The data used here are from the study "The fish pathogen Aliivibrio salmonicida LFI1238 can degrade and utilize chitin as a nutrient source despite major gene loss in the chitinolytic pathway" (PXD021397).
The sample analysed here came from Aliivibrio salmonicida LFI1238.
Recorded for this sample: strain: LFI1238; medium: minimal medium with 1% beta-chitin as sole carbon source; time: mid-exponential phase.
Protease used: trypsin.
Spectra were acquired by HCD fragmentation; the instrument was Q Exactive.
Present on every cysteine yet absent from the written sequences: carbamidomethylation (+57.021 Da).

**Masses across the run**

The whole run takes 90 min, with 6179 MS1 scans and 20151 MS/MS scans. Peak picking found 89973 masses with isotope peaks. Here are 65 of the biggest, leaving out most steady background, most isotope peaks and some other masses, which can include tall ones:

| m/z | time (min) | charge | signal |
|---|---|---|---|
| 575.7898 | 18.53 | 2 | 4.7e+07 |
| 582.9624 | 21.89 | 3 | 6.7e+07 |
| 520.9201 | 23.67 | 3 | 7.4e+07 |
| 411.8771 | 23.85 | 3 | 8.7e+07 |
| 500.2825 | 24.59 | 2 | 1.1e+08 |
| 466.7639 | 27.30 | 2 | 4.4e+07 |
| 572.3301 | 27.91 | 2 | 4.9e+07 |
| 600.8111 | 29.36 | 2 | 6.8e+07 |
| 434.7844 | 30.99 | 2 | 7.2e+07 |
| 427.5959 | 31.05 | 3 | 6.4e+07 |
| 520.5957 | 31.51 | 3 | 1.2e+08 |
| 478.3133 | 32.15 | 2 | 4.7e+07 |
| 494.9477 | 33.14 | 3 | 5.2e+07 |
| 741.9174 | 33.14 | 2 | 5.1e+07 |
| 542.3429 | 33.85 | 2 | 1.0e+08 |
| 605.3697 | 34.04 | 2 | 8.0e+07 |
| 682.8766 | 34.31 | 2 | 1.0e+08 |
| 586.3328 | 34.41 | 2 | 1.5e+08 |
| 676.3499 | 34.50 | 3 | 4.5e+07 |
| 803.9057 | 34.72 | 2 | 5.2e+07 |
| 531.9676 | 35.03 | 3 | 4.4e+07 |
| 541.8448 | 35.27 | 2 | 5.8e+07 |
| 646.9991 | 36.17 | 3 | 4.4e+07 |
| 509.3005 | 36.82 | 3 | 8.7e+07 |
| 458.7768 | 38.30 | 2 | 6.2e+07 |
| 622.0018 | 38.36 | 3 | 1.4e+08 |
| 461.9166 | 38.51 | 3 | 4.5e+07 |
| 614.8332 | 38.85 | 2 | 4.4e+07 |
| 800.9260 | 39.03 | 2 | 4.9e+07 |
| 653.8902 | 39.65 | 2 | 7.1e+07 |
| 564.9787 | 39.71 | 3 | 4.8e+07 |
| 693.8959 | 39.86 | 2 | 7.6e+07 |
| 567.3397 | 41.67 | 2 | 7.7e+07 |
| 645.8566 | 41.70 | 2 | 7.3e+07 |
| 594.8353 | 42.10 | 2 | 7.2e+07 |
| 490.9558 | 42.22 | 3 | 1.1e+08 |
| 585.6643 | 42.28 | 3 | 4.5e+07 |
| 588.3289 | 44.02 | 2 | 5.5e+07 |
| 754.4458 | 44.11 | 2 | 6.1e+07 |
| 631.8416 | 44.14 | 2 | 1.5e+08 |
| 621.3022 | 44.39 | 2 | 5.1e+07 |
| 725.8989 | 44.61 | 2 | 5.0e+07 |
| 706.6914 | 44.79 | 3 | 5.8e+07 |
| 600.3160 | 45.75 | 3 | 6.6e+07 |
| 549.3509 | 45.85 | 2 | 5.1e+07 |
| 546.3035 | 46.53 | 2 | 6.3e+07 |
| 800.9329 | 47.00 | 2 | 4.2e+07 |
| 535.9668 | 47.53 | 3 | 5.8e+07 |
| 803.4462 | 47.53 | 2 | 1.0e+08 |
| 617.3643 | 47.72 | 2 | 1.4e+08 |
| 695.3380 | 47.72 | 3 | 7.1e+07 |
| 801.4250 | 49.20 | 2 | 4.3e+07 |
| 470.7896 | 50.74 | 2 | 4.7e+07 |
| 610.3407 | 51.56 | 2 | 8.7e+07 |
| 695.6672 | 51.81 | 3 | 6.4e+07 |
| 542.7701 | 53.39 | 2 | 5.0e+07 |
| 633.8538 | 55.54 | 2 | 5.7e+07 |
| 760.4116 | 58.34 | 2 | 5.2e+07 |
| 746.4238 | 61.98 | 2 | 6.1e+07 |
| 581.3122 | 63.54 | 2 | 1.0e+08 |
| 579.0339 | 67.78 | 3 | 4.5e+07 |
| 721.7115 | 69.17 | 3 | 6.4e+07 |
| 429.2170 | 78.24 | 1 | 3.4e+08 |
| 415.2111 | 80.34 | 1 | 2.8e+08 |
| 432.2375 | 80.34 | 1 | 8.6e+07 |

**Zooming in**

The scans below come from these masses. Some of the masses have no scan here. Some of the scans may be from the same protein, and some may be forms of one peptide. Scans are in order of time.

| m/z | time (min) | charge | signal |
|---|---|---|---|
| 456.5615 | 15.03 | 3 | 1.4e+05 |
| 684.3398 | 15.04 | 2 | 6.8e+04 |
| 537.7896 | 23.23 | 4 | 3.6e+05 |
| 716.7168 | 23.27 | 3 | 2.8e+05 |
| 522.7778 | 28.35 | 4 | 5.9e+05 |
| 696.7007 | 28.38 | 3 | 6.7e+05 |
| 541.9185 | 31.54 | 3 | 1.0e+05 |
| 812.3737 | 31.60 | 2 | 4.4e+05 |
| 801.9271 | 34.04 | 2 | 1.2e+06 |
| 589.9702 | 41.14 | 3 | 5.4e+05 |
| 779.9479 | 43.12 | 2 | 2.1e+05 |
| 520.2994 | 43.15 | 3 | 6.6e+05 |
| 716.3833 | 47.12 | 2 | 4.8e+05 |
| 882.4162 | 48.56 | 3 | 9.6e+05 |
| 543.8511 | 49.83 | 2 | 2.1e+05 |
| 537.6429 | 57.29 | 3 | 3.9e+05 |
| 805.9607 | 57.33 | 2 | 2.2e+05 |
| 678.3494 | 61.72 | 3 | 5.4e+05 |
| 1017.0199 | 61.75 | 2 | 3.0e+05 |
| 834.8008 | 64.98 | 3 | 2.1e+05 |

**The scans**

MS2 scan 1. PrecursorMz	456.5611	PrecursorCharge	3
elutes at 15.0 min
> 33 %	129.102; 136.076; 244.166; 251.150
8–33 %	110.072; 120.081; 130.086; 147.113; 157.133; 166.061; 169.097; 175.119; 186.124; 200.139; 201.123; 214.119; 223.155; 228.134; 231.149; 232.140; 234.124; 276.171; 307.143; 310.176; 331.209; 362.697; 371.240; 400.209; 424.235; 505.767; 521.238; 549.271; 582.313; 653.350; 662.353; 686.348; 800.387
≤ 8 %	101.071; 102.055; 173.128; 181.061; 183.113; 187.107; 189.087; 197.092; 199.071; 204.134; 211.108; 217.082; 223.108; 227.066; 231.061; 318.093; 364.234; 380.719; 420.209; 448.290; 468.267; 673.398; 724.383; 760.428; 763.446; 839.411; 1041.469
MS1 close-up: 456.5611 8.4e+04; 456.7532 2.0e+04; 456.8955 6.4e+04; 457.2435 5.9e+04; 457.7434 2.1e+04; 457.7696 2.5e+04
Hits:
  VNLSDDAANHVGR (confidence 99%)
From: Ribosomal RNA small subunit methyltransferase E (VSAL_I0549, B6EMV5)
Fragment ions: y(1)+ +R = 175.119, y(2)+ +G = 232.140, y(3)+ +V = 331.209, y(4)+ +H = 468.267, y(5)+ +N = 582.313, y(6)+ +A = 653.350, y(7)+ +A = 724.383, y(7)++ = 362.697, y(8)+ +D = 839.411, y(8)++ = 420.209, y(10)+ +SD = 1041.469, y(10)++ = 521.238, b(2)+ +VN = 214.119, b(2)-NH3+ = 197.092, b(3)-NH3+ = 310.176, a(2)+ = 186.124, int. SDD = 318.093, imm(H) = 110.072

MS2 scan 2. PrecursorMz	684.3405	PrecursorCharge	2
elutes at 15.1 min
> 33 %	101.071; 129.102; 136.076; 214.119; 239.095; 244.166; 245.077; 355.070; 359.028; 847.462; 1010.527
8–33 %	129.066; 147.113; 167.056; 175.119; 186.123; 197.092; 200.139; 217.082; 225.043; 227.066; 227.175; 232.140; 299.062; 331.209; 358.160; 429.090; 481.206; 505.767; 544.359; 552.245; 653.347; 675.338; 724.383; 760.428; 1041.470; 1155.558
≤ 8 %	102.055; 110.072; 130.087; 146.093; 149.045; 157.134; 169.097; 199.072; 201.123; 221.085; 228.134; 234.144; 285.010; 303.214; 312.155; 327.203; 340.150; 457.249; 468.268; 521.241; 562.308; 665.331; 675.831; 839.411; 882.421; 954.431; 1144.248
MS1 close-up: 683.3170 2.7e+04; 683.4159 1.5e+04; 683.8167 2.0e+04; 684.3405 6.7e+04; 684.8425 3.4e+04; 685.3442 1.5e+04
The same neutral mass as scan 1, in a different charge state and at about the same time. The peaks in common include scan 1's y(2)+, y(3)+, y(4)+, y(6)+, y(7)+, y(8)+, y(10)+ and y(10)++.
Hits:
  VNLSDDAANHVGR (confidence 99%)
From: Ribosomal RNA small subunit methyltransferase E (VSAL_I0549, B6EMV5)
Fragment ions: y(1)+ +R = 175.119, y(2)+ +G = 232.140, y(3)+ +V = 331.209, y(4)+ +H = 468.268, y(6)+ +AN = 653.347, y(7)+ +A = 724.383, y(8)+ +D = 839.411, y(9)+ +D = 954.431, y(10)+ +S = 1041.470, y(10)++ = 521.241, b(2)+ +VN = 214.119, b(3)+ +L = 327.203, b(2)-NH3+ = 197.092, a(2)+ = 186.123, parent-H2O++ = 675.338, imm(H) = 110.072
Another precursor seems to contribute: EDIYSSEQIRK/2 at m/z 684.34, with y(1)+ = 147.113, b(2)+ = 245.077, y(2)+ = 303.214, b(3)+ = 358.160, y(4)+ = 544.359, y(6)+ = 760.428, y(7)+ = 847.462, y(8)+ = 1010.527

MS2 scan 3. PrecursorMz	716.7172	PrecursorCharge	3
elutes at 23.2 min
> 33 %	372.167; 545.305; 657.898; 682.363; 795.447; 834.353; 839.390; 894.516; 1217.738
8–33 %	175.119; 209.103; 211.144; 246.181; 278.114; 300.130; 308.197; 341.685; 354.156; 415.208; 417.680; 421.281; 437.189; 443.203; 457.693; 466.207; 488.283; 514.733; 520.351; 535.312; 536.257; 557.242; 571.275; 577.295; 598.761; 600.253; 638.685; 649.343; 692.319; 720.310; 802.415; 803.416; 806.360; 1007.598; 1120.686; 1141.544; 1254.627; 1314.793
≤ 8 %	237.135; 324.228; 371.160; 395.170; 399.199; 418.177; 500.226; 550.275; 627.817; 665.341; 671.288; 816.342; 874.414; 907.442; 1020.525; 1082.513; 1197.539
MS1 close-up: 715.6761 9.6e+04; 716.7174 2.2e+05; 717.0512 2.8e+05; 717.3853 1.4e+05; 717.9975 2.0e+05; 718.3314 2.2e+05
Hits:
  YAHAGGYNPPLIVIHGNQVK (confidence 99%)
From: GTPase Der (der, B6EGZ1)
Fragment ions: y(2)+ +VK = 246.181, y(4)+ +NQ = 488.283, y(5)+ +G = 545.305, y(6)+ +H = 682.363, y(6)++ = 341.685, y(7)+ +I = 795.447, y(8)+ +V = 894.516, y(9)+ +I = 1007.598, y(10)+ +L = 1120.686, y(11)+ +P = 1217.738, y(12)+ +P = 1314.793, y(12)++ = 657.898, y(18)+++ = 638.685, b(3)+ +YAH = 372.167, b(4)+ +A = 443.203, b(5)+ +G = 500.226, b(6)+ +G = 557.242, b(7)+ +Y = 720.310, b(8)+ +N = 834.353, b(8)++ = 417.680, b(9)++ +P = 466.207, b(10)++ +P = 514.733, b(11)+ +L = 1141.544, b(11)++ = 571.275, b(12)+ +I = 1254.627, b(12)++ = 627.817, y(6)-NH3+ = 665.341, b(3)-H2O+ = 354.156, b(8)-H2O+ = 816.342, b(9)-NH3++ = 457.693, a(4)+ = 415.208, a(7)+ = 692.319, a(8)+ = 806.360, int. AH = 209.103, int. PL = 211.144, int. YN = 278.114, int. GNQ = 300.130, int. PPL = 308.197, int. PLI = 324.228, int. GNQV = 399.199, int. PPLI = 421.281, int. HGNQ = 437.189, int. PPLIV = 520.351

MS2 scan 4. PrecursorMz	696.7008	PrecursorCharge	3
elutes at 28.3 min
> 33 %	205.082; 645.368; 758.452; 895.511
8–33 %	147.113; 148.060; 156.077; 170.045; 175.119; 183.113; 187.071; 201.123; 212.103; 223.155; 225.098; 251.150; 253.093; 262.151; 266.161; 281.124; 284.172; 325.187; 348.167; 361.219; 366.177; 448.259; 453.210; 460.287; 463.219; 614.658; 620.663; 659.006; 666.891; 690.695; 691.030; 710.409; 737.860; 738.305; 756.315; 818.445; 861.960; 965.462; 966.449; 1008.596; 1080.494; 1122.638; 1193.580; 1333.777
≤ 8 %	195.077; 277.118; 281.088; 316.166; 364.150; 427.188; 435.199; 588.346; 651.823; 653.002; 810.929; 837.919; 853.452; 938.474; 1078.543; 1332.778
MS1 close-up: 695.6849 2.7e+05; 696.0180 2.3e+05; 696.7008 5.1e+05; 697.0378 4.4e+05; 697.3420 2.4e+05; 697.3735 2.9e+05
Hits:
  IDHSSESPLNLHLGQVVSR (confidence 99%)
From: Ribosomal RNA small subunit methyltransferase E (VSAL_I0549, B6EMV5)
Fragment ions: y(1)+ +R = 175.119, y(2)+ +S = 262.151, y(3)+ +V = 361.219, y(4)+ +V = 460.287, y(5)+ +Q = 588.346, y(6)+ +G = 645.368, y(7)+ +L = 758.452, y(8)+ +H = 895.511, y(8)++ = 448.259, y(9)+ +L = 1008.596, y(10)+ +N = 1122.638, y(12)+ +PL = 1332.778, y(12)++ = 666.891, y(13)++ +S = 710.409, y(15)++ +SE = 818.445, y(16)++ +S = 861.960, y(17)+++ +H = 620.663, y(18)+++ +D = 659.006, b(3)+ +IDH = 366.177, b(4)+ +S = 453.210, b(7)+ +SES = 756.315, b(8)++ +P = 427.188, b(9)+ +L = 966.449, b(10)+ +N = 1080.494, b(11)+ +L = 1193.580, y(16)-NH3++ = 853.452, b(3)-H2O+ = 348.167, b(4)-H2O+ = 435.199, b(7)-H2O+ = 738.305, a(2)+ = 201.123, parent-H2O+++ = 690.695, parent-NH3+++ = 691.030, int. LH-CO = 223.155, int. HS = 225.098, int. LH = 251.150, int. DH = 253.093, int. PLN = 325.187, y(12)+ isotope = 1333.777

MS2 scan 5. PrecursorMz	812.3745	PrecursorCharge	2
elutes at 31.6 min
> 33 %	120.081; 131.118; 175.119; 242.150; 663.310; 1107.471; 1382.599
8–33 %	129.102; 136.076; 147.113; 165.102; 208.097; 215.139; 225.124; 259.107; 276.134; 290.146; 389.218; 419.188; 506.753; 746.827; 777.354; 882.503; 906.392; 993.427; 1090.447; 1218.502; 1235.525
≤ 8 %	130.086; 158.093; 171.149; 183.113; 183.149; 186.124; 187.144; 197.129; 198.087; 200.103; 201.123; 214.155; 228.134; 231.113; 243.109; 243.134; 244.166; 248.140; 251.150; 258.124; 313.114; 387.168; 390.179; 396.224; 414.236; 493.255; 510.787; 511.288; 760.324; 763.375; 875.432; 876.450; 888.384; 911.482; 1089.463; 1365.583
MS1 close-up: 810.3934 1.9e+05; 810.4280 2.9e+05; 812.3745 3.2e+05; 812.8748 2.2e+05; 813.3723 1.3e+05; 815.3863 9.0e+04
Hits:
  IQFQNSENPFEDR (confidence 99%)
From: GTPase Der (der, B6EGZ1)
Fragment ions: y(1)+ +R = 175.119, y(2)+ +D = 290.146, y(3)+ +E = 419.188, y(5)+ +PF = 663.310, y(6)+ +N = 777.354, y(7)+ +E = 906.392, y(8)+ +S = 993.427, y(9)+ +N = 1107.471, y(10)+ +Q = 1235.525, y(11)+ +F = 1382.599, b(2)+ +IQ = 242.150, b(3)+ +F = 389.218, y(1)-NH3+ = 158.093, y(6)-NH3+ = 760.324, y(7)-H2O+ = 888.384, y(9)-H2O+ = 1089.463, y(9)-NH3+ = 1090.447, y(10)-NH3+ = 1218.502, y(11)-NH3+ = 1365.583, y(12)-H2O++ = 746.827, b(2)-NH3+ = 225.124, a(2)+ = 214.155, int. QN = 243.109, int. QF-CO = 248.140, int. QF = 276.134, int. FQN = 390.179, imm(F) = 120.081

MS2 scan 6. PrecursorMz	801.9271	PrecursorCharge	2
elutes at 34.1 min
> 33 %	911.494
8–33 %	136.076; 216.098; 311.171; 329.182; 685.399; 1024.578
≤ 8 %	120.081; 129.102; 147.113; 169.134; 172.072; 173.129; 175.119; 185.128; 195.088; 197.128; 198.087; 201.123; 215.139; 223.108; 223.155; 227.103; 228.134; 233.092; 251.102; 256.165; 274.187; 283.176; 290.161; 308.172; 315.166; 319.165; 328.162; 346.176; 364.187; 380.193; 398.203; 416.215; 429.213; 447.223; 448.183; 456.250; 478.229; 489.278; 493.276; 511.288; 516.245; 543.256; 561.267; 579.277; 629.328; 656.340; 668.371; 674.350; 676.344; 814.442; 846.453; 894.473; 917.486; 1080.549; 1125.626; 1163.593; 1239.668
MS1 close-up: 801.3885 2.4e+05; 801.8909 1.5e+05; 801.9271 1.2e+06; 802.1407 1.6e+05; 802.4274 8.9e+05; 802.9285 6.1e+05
Hits:
  YSINTLPEPVTNVR (confidence 99%)
From: Ribosomal RNA small subunit methyltransferase E (VSAL_I0549, B6EMV5)
Fragment ions: y(1)+ +R = 175.119, y(2)+ +V = 274.187, y(4)+ +TN = 489.278, y(6)+ +PV = 685.399, y(7)+ +E = 814.442, y(8)+ +P = 911.494, y(8)++ = 456.250, y(9)+ +L = 1024.578, y(10)+ +T = 1125.626, y(11)+ +N = 1239.668, b(2)+ +YS = 251.102, b(3)+ +I = 364.187, b(4)+ +N = 478.229, b(5)+ +T = 579.277, y(6)-NH3+ = 668.371, y(8)-NH3+ = 894.473, b(2)-H2O+ = 233.092, b(3)-H2O+ = 346.176, b(5)-H2O+ = 561.267, b(6)-H2O+ = 674.350, a(2)+ = 223.108, int. PV-CO = 169.134, int. SI-CO = 173.129, int. PV = 197.128, int. NT-H2O = 198.087, int. SI = 201.123, int. TL = 215.139, int. NT = 216.098, int. PE = 227.103, int. IN = 228.134, int. INT-H2O = 311.171, int. SIN = 315.166, int. INT = 329.182, int. SINT = 416.215, int. PVTNV = 511.288, imm(Y) = 136.076

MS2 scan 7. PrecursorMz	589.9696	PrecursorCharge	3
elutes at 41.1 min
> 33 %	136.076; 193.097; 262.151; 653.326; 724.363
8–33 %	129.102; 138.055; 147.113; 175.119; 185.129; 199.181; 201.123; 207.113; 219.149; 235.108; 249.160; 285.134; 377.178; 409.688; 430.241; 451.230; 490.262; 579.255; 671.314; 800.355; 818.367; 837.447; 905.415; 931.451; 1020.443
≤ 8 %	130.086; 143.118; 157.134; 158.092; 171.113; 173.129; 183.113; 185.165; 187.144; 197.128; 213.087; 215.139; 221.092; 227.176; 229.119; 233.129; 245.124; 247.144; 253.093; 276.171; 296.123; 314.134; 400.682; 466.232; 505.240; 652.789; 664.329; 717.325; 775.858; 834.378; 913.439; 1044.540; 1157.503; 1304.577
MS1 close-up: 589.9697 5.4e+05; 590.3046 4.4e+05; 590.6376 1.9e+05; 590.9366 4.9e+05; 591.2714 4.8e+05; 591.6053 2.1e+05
Hits:
  FKDNPDTLIAYLDSR (confidence 99%)
From: Exported protein (VSAL_I1433, B6EKU5)
Fragment ions: y(1)+ +R = 175.119, y(2)+ +S = 262.151, y(3)+ +D = 377.178, y(4)+ +L = 490.262, y(5)+ +Y = 653.326, y(6)+ +A = 724.363, y(7)+ +I = 837.447, b(2)+ +FK = 276.171, b(4)+ +DN = 505.240, b(6)+ +PD = 717.325, b(7)+ +T = 818.367, b(7)++ = 409.688, b(8)+ +L = 931.451, b(8)++ = 466.232, b(9)+ +I = 1044.540, y(1)-NH3+ = 158.092, y(2)-NH3+ = 245.124, b(7)-H2O+ = 800.355, b(7)-H2O++ = 400.682, b(8)-H2O+ = 913.439, int. IA-CO = 157.134, int. IA = 185.129, int. TL-CO = 187.144, int. TL-H2O = 197.128, int. LI-CO = 199.181, int. LD-CO = 201.123, int. AY-CO = 207.113, int. PD = 213.087, int. TL = 215.139, int. LI = 227.176, int. LD = 229.119, int. AY = 235.108, int. PDT-H2O = 296.123, int. PDT = 314.134, imm(Y) = 136.076
Another precursor seems to contribute: GYFVFHDAYGYFER/3 at m/z 590.94, with b(2)+ = 221.092, y(3)+ = 451.230, y(5)+ = 671.314, y(6)+ = 834.378, y(7)+ = 905.415, y(8)+ = 1020.443, b(10)+ = 1157.503, y(10)+ = 1304.577

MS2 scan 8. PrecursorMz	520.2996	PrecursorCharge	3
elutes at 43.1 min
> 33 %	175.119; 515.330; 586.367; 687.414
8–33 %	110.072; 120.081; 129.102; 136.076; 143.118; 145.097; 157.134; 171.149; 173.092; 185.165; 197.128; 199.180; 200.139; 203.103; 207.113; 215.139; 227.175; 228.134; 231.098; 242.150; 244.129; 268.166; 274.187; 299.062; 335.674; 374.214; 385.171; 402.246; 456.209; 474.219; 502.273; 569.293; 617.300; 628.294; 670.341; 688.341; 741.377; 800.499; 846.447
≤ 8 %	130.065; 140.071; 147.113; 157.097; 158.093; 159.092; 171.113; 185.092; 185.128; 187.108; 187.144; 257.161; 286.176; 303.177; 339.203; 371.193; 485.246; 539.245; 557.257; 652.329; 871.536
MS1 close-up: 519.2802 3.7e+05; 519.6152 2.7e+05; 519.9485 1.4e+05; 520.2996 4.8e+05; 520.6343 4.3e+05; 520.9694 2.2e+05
Hits:
  TETAALTAITALQVR (confidence 99%)
From: Ribosomal RNA small subunit methyltransferase E (VSAL_I0549, B6EMV5)
Fragment ions: y(1)+ +R = 175.119, y(2)+ +V = 274.187, y(3)+ +Q = 402.246, y(4)+ +L = 515.330, y(5)+ +A = 586.367, y(6)+ +T = 687.414, y(7)+ +I = 800.499, y(8)+ +A = 871.536, b(2)+ +TE = 231.098, b(5)+ +TAA = 474.219, y(1)-NH3+ = 158.093, y(2)-NH3+ = 257.161, b(4)-H2O+ = 385.171, b(5)-H2O+ = 456.209, b(6)-H2O+ = 569.293, b(7)-H2O+ = 670.341, b(8)-H2O+ = 741.377, a(2)+ = 203.103, int. TA-CO = 145.097, int. AL-CO = 157.134, int. TA = 173.092, int. AL = 185.128, int. LT-CO = 187.144, int. LT-H2O = 197.128, int. QV-CO = 200.139, int. LT = 215.139, int. QV = 228.134, int. LQ = 242.150, int. TAA = 244.129, int. ALT-H2O = 268.166, int. ALT = 286.176
Another precursor seems to contribute: ILEWVGGIADQAQR/3 at m/z 519.28, with b(2)+ = 227.175, y(2)+ = 303.177, y(3)+ = 374.214, y(4)+ = 502.273, y(5)+ = 617.300, y(6)+ = 688.341

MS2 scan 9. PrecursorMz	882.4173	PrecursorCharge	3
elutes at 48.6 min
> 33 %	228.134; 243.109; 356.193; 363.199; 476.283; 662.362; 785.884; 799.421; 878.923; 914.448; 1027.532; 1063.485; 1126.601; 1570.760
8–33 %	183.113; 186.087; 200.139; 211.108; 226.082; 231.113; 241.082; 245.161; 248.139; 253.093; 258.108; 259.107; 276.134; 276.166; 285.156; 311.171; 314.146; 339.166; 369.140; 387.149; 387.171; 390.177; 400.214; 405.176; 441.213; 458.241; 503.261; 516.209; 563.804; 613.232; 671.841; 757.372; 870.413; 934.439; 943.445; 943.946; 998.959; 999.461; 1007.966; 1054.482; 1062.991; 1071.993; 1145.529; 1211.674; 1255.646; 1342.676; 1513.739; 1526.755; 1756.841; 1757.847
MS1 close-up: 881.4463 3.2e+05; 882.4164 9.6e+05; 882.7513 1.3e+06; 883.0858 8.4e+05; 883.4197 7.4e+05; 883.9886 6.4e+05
Hits:
  LNQFQEEWGGNSEVIDHWLSTR (confidence 99%)
From: Regulator of RNA polymerase sigma (70) subunit (VSAL_I2854, B6ENC0)
Fragment ions: y(2)+ +TR = 276.166, y(3)+ +S = 363.199, y(4)+ +L = 476.283, y(5)+ +W = 662.362, y(6)+ +H = 799.421, y(6)++ = 400.214, y(7)+ +D = 914.448, y(8)+ +I = 1027.532, y(9)+ +V = 1126.601, y(9)++ = 563.804, y(10)+ +E = 1255.646, y(11)+ +S = 1342.676, y(11)++ = 671.841, y(13)+ +GN = 1513.739, y(13)++ = 757.372, y(14)+ +G = 1570.760, y(14)++ = 785.884, y(15)+ +W = 1756.841, y(15)++ = 878.923, y(16)++ +E = 943.445, y(17)++ +E = 1007.966, y(18)++ +Q = 1071.993, y(19)++ +F = 1145.529, b(2)+ +LN = 228.134, b(3)+ +Q = 356.193, b(4)+ +F = 503.261, y(15)-NH3++ = 870.413, y(16)-H2O++ = 934.439, y(17)-H2O++ = 998.959, y(17)-NH3++ = 999.461, y(18)-H2O++ = 1062.991, y(18)-NH3++ = 1063.485, b(2)-NH3+ = 211.108, b(3)-NH3+ = 339.166, a(2)+ = 200.139, int. NQ = 243.109, int. QF-CO = 248.139, int. DH = 253.093, int. QE = 258.108, int. QF = 276.134, int. QEE-H2O = 369.140, int. QEE = 387.149, int. NQF = 390.177, int. FQE = 405.176, y(16)++ isotope = 943.946, y(15)+ isotope = 1757.847

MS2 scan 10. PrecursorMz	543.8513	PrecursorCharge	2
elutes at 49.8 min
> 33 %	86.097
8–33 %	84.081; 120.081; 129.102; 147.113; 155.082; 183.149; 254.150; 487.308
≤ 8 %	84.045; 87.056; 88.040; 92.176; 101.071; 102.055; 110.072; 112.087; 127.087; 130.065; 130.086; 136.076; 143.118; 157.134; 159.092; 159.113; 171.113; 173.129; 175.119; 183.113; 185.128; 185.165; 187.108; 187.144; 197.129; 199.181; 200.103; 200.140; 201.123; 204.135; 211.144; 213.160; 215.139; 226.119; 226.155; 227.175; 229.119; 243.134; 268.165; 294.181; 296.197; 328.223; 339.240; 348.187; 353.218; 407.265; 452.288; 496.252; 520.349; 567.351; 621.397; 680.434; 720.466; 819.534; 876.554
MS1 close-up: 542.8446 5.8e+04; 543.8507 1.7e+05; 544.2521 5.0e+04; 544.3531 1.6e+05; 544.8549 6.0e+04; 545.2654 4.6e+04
Hits:
  LPGVVTLIFK (confidence 99%)
From: Amino-acid transporter (VSAL_I2548, B6EKY0)
Fragment ions: y(1)+ +K = 147.113, y(2)+ +F = 294.181, y(3)+ +I = 407.265, y(4)+ +L = 520.349, y(5)+ +T = 621.397, y(6)+ +V = 720.466, y(7)+ +V = 819.534, y(8)+ +G = 876.554, y(9)++ +P = 487.308, b(2)+ +LP = 211.144, b(3)+ +G = 268.165, b(6)+ +VVT = 567.351, b(7)+ +L = 680.434, y(1)-H2O+ = 129.102, y(1)-NH3+ = 130.086, a(2)+ = 183.149, int. PG-CO = 127.087, int. PG = 155.082, int. VT-CO = 173.129, int. VT-H2O = 183.113, int. TL-CO = 187.144, int. TL-H2O = 197.129, int. LI-CO = 199.181, int. VT = 201.123, int. TL = 215.139, int. LI = 227.175, int. PGV = 254.150, int. TLI = 328.223, int. PGVV = 353.218, imm(K-NH3) = 84.081, imm(L/I) = 86.097, imm(F) = 120.081

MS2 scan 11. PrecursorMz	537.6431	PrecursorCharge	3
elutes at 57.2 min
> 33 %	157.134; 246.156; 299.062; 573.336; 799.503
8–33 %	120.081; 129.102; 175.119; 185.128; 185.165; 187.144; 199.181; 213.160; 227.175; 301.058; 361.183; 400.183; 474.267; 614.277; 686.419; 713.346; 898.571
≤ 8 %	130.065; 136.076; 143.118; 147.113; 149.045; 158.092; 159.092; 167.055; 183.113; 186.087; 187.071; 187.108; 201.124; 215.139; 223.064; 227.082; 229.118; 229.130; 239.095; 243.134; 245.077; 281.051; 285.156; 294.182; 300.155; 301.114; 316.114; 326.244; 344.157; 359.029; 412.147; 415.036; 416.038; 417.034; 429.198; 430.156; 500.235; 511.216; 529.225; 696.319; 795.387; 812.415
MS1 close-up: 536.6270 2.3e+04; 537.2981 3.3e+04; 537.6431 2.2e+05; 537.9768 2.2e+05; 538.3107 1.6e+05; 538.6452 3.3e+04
Hits:
  AIEDANVVLLVIDAR (confidence 99%)
From: GTPase Der (der, B6EGZ1)
Fragment ions: y(1)+ +R = 175.119, y(2)+ +A = 246.156, y(3)+ +D = 361.183, y(4)+ +I = 474.267, y(5)+ +V = 573.336, y(6)+ +L = 686.419, y(7)+ +L = 799.503, y(8)+ +V = 898.571, b(2)+ +AI = 185.128, b(4)+ +ED = 429.198, b(5)+ +A = 500.235, b(6)+ +N = 614.277, b(7)+ +V = 713.346, b(8)+ +V = 812.415, y(1)-NH3+ = 158.092, y(2)-NH3+ = 229.130, y(3)-NH3+ = 344.157, b(7)-NH3+ = 696.319, b(8)-NH3+ = 795.387, a(2)+ = 157.134, int. VL-CO = 185.165, int. AN = 186.087, int. DA = 187.071, int. LL-CO = 199.181, int. ID-CO = 201.124, int. VL = 213.160, int. IE-CO = 215.139, int. LL = 227.175, int. ID = 229.118, int. IE = 243.134, int. ED = 245.077, int. ANV = 285.156, int. IDA = 300.155, int. DAN = 301.114, int. EDA = 316.114, int. VLL = 326.244, int. DANV = 400.183, int. EDAN = 430.156

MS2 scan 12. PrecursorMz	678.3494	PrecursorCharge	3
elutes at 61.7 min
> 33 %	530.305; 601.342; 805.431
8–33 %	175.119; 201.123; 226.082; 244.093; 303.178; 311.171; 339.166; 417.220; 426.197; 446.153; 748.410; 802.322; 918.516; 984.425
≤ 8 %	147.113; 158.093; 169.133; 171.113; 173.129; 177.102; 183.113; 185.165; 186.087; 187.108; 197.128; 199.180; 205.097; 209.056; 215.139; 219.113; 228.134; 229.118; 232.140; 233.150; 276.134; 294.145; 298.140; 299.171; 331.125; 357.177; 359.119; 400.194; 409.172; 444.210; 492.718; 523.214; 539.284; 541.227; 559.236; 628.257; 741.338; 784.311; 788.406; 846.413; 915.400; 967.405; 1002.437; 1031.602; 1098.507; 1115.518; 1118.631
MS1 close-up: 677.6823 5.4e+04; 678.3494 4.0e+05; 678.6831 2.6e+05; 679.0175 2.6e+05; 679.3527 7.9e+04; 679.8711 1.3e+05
Hits:
  ENISDQDLSLLGFALNAGR (confidence 99%)
From: GTPase Der (der, B6EGZ1)
Fragment ions: y(1)+ +R = 175.119, y(2)+ +G = 232.140, y(3)+ +A = 303.178, y(4)+ +N = 417.220, y(5)+ +L = 530.305, y(6)+ +A = 601.342, y(7)+ +F = 748.410, y(8)+ +G = 805.431, y(9)+ +L = 918.516, y(10)+ +L = 1031.602, y(11)+ +S = 1118.631, b(2)+ +EN = 244.093, b(3)+ +I = 357.177, b(4)+ +S = 444.210, b(5)+ +D = 559.236, b(7)+ +QD = 802.322, b(8)+ +L = 915.400, b(9)+ +S = 1002.437, b(10)+ +L = 1115.518, y(1)-NH3+ = 158.093, y(4)-NH3+ = 400.194, y(8)-NH3+ = 788.406, b(2)-H2O+ = 226.082, b(3)-H2O+ = 339.166, b(4)-H2O+ = 426.197, b(5)-H2O+ = 541.227, b(7)-H2O+ = 784.311, b(9)-H2O+ = 984.425, int. LG = 171.113, int. IS-CO = 173.129, int. GF-CO = 177.102, int. IS-H2O = 183.113, int. NA = 186.087, int. IS = 201.123, int. GF = 205.097, int. FA = 219.113, int. NI = 228.134, int. DL = 229.118, int. GFA = 276.134, int. ALN = 299.171, int. SDQ = 331.125, int. DQD = 359.119, int. SDQD = 446.153

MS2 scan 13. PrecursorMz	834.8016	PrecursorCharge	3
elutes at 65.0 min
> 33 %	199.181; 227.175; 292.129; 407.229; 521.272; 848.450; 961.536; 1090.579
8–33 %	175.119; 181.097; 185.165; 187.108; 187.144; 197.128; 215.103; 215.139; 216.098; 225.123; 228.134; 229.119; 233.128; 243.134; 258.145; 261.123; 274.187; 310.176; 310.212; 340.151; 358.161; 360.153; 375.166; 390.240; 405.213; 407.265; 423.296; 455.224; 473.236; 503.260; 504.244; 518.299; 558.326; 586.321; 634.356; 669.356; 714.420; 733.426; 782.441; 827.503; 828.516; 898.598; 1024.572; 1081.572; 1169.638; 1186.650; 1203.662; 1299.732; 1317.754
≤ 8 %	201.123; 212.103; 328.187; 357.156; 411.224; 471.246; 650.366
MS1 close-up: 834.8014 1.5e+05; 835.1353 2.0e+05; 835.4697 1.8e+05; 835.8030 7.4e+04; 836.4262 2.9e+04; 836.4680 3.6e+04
Hits:
  LLYQPVIGSSQLLELDVLNPYK (confidence 99%)
From: Exported protein (VSAL_I1433, B6EKU5)
Fragment ions: y(2)+ +YK = 310.176, y(3)+ +P = 407.229, y(4)+ +N = 521.272, y(5)+ +L = 634.356, y(6)+ +V = 733.426, y(7)+ +D = 848.450, y(8)+ +L = 961.536, y(9)+ +E = 1090.579, y(10)+ +L = 1203.662, b(2)+ +LL = 227.175, b(3)+ +Y = 390.240, b(4)+ +Q = 518.299, b(6)+ +PV = 714.420, b(7)+ +I = 827.503, b(11)+ = 1186.650, b(12)+ +L = 1299.732, y(4)-H2O+ = 503.260, y(4)-NH3+ = 504.244, y(11)-NH3++ = 650.366, a(2)+ = 199.181, int. DV-CO = 187.108, int. PV = 197.128, int. LD-CO = 201.123, int. NP = 212.103, int. DV = 215.103, int. LE-CO = 215.139, int. SQ = 216.098, int. LE-H2O = 225.123, int. LN = 228.134, int. LD = 229.119, int. PY-CO = 233.128, int. LE = 243.134, int. IGS = 258.145, int. PY = 261.123, int. YQ = 292.129, int. PVI = 310.212, int. LDV = 328.187, int. ELD-H2O = 340.151, int. ELD = 358.161, int. GSSQ = 360.153, int. NPY = 375.166, int. LYQ = 405.213, int. LELD = 471.246

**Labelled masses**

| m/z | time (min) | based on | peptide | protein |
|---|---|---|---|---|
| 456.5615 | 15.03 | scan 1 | VNLSDDAANHVGR | Ribosomal RNA small subunit methyltransferase E (B6EMV5) |
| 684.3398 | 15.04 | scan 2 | VNLSDDAANHVGR | Ribosomal RNA small subunit methyltransferase E (B6EMV5) |
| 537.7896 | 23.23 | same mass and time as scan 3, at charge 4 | YAHAGGYNPPLIVIHGNQVK | der |
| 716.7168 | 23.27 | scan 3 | YAHAGGYNPPLIVIHGNQVK | der |
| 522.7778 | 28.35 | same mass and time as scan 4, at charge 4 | IDHSSESPLNLHLGQVVSR | Ribosomal RNA small subunit methyltransferase E (B6EMV5) |
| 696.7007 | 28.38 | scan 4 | IDHSSESPLNLHLGQVVSR | Ribosomal RNA small subunit methyltransferase E (B6EMV5) |
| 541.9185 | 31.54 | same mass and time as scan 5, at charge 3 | IQFQNSENPFEDR | der |
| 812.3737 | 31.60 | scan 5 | IQFQNSENPFEDR | der |
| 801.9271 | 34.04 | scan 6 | YSINTLPEPVTNVR | Ribosomal RNA small subunit methyltransferase E (B6EMV5) |
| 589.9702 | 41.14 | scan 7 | FKDNPDTLIAYLDSR | Exported protein (B6EKU5) |
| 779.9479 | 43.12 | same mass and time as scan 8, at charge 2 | TETAALTAITALQVR | Ribosomal RNA small subunit methyltransferase E (B6EMV5) |
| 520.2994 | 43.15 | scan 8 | TETAALTAITALQVR | Ribosomal RNA small subunit methyltransferase E (B6EMV5) |
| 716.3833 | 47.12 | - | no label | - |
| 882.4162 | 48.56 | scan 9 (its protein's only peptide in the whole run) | LNQFQEEWGGNSEVIDHWLSTR | Regulator of RNA polymerase sigma (70) subunit (B6ENC0) (rests on one peptide) |
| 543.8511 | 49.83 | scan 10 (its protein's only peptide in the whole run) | LPGVVTLIFK | Amino-acid transporter (B6EKY0) (rests on one peptide) |
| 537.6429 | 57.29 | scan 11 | AIEDANVVLLVIDAR | der |
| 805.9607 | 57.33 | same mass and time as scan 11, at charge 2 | AIEDANVVLLVIDAR | der |
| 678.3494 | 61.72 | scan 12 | ENISDQDLSLLGFALNAGR | der |
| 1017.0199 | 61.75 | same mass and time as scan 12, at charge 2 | ENISDQDLSLLGFALNAGR | der |
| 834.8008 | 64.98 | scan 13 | LLYQPVIGSSQLLELDVLNPYK | Exported protein (B6EKU5) |

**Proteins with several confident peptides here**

- Scans 1, 2, 4, 6 and 8: 4 peptides of Ribosomal RNA small subunit methyltransferase E (VSAL_I0549, B6EMV5). These scans cover residues 18-30, 70-88, 177-190 and 224-238 of its 243 residues.
- Scans 3, 5, 11 and 12: 4 peptides of GTPase Der (der, B6EGZ1). These scans cover residues 289-322, 417-436 and 463-475 of its 500 residues.
- Scans 7 and 13: 2 peptides of Exported protein (VSAL_I1433, B6EKU5). These scans cover residues 296-310 and 791-812 of its 963 residues.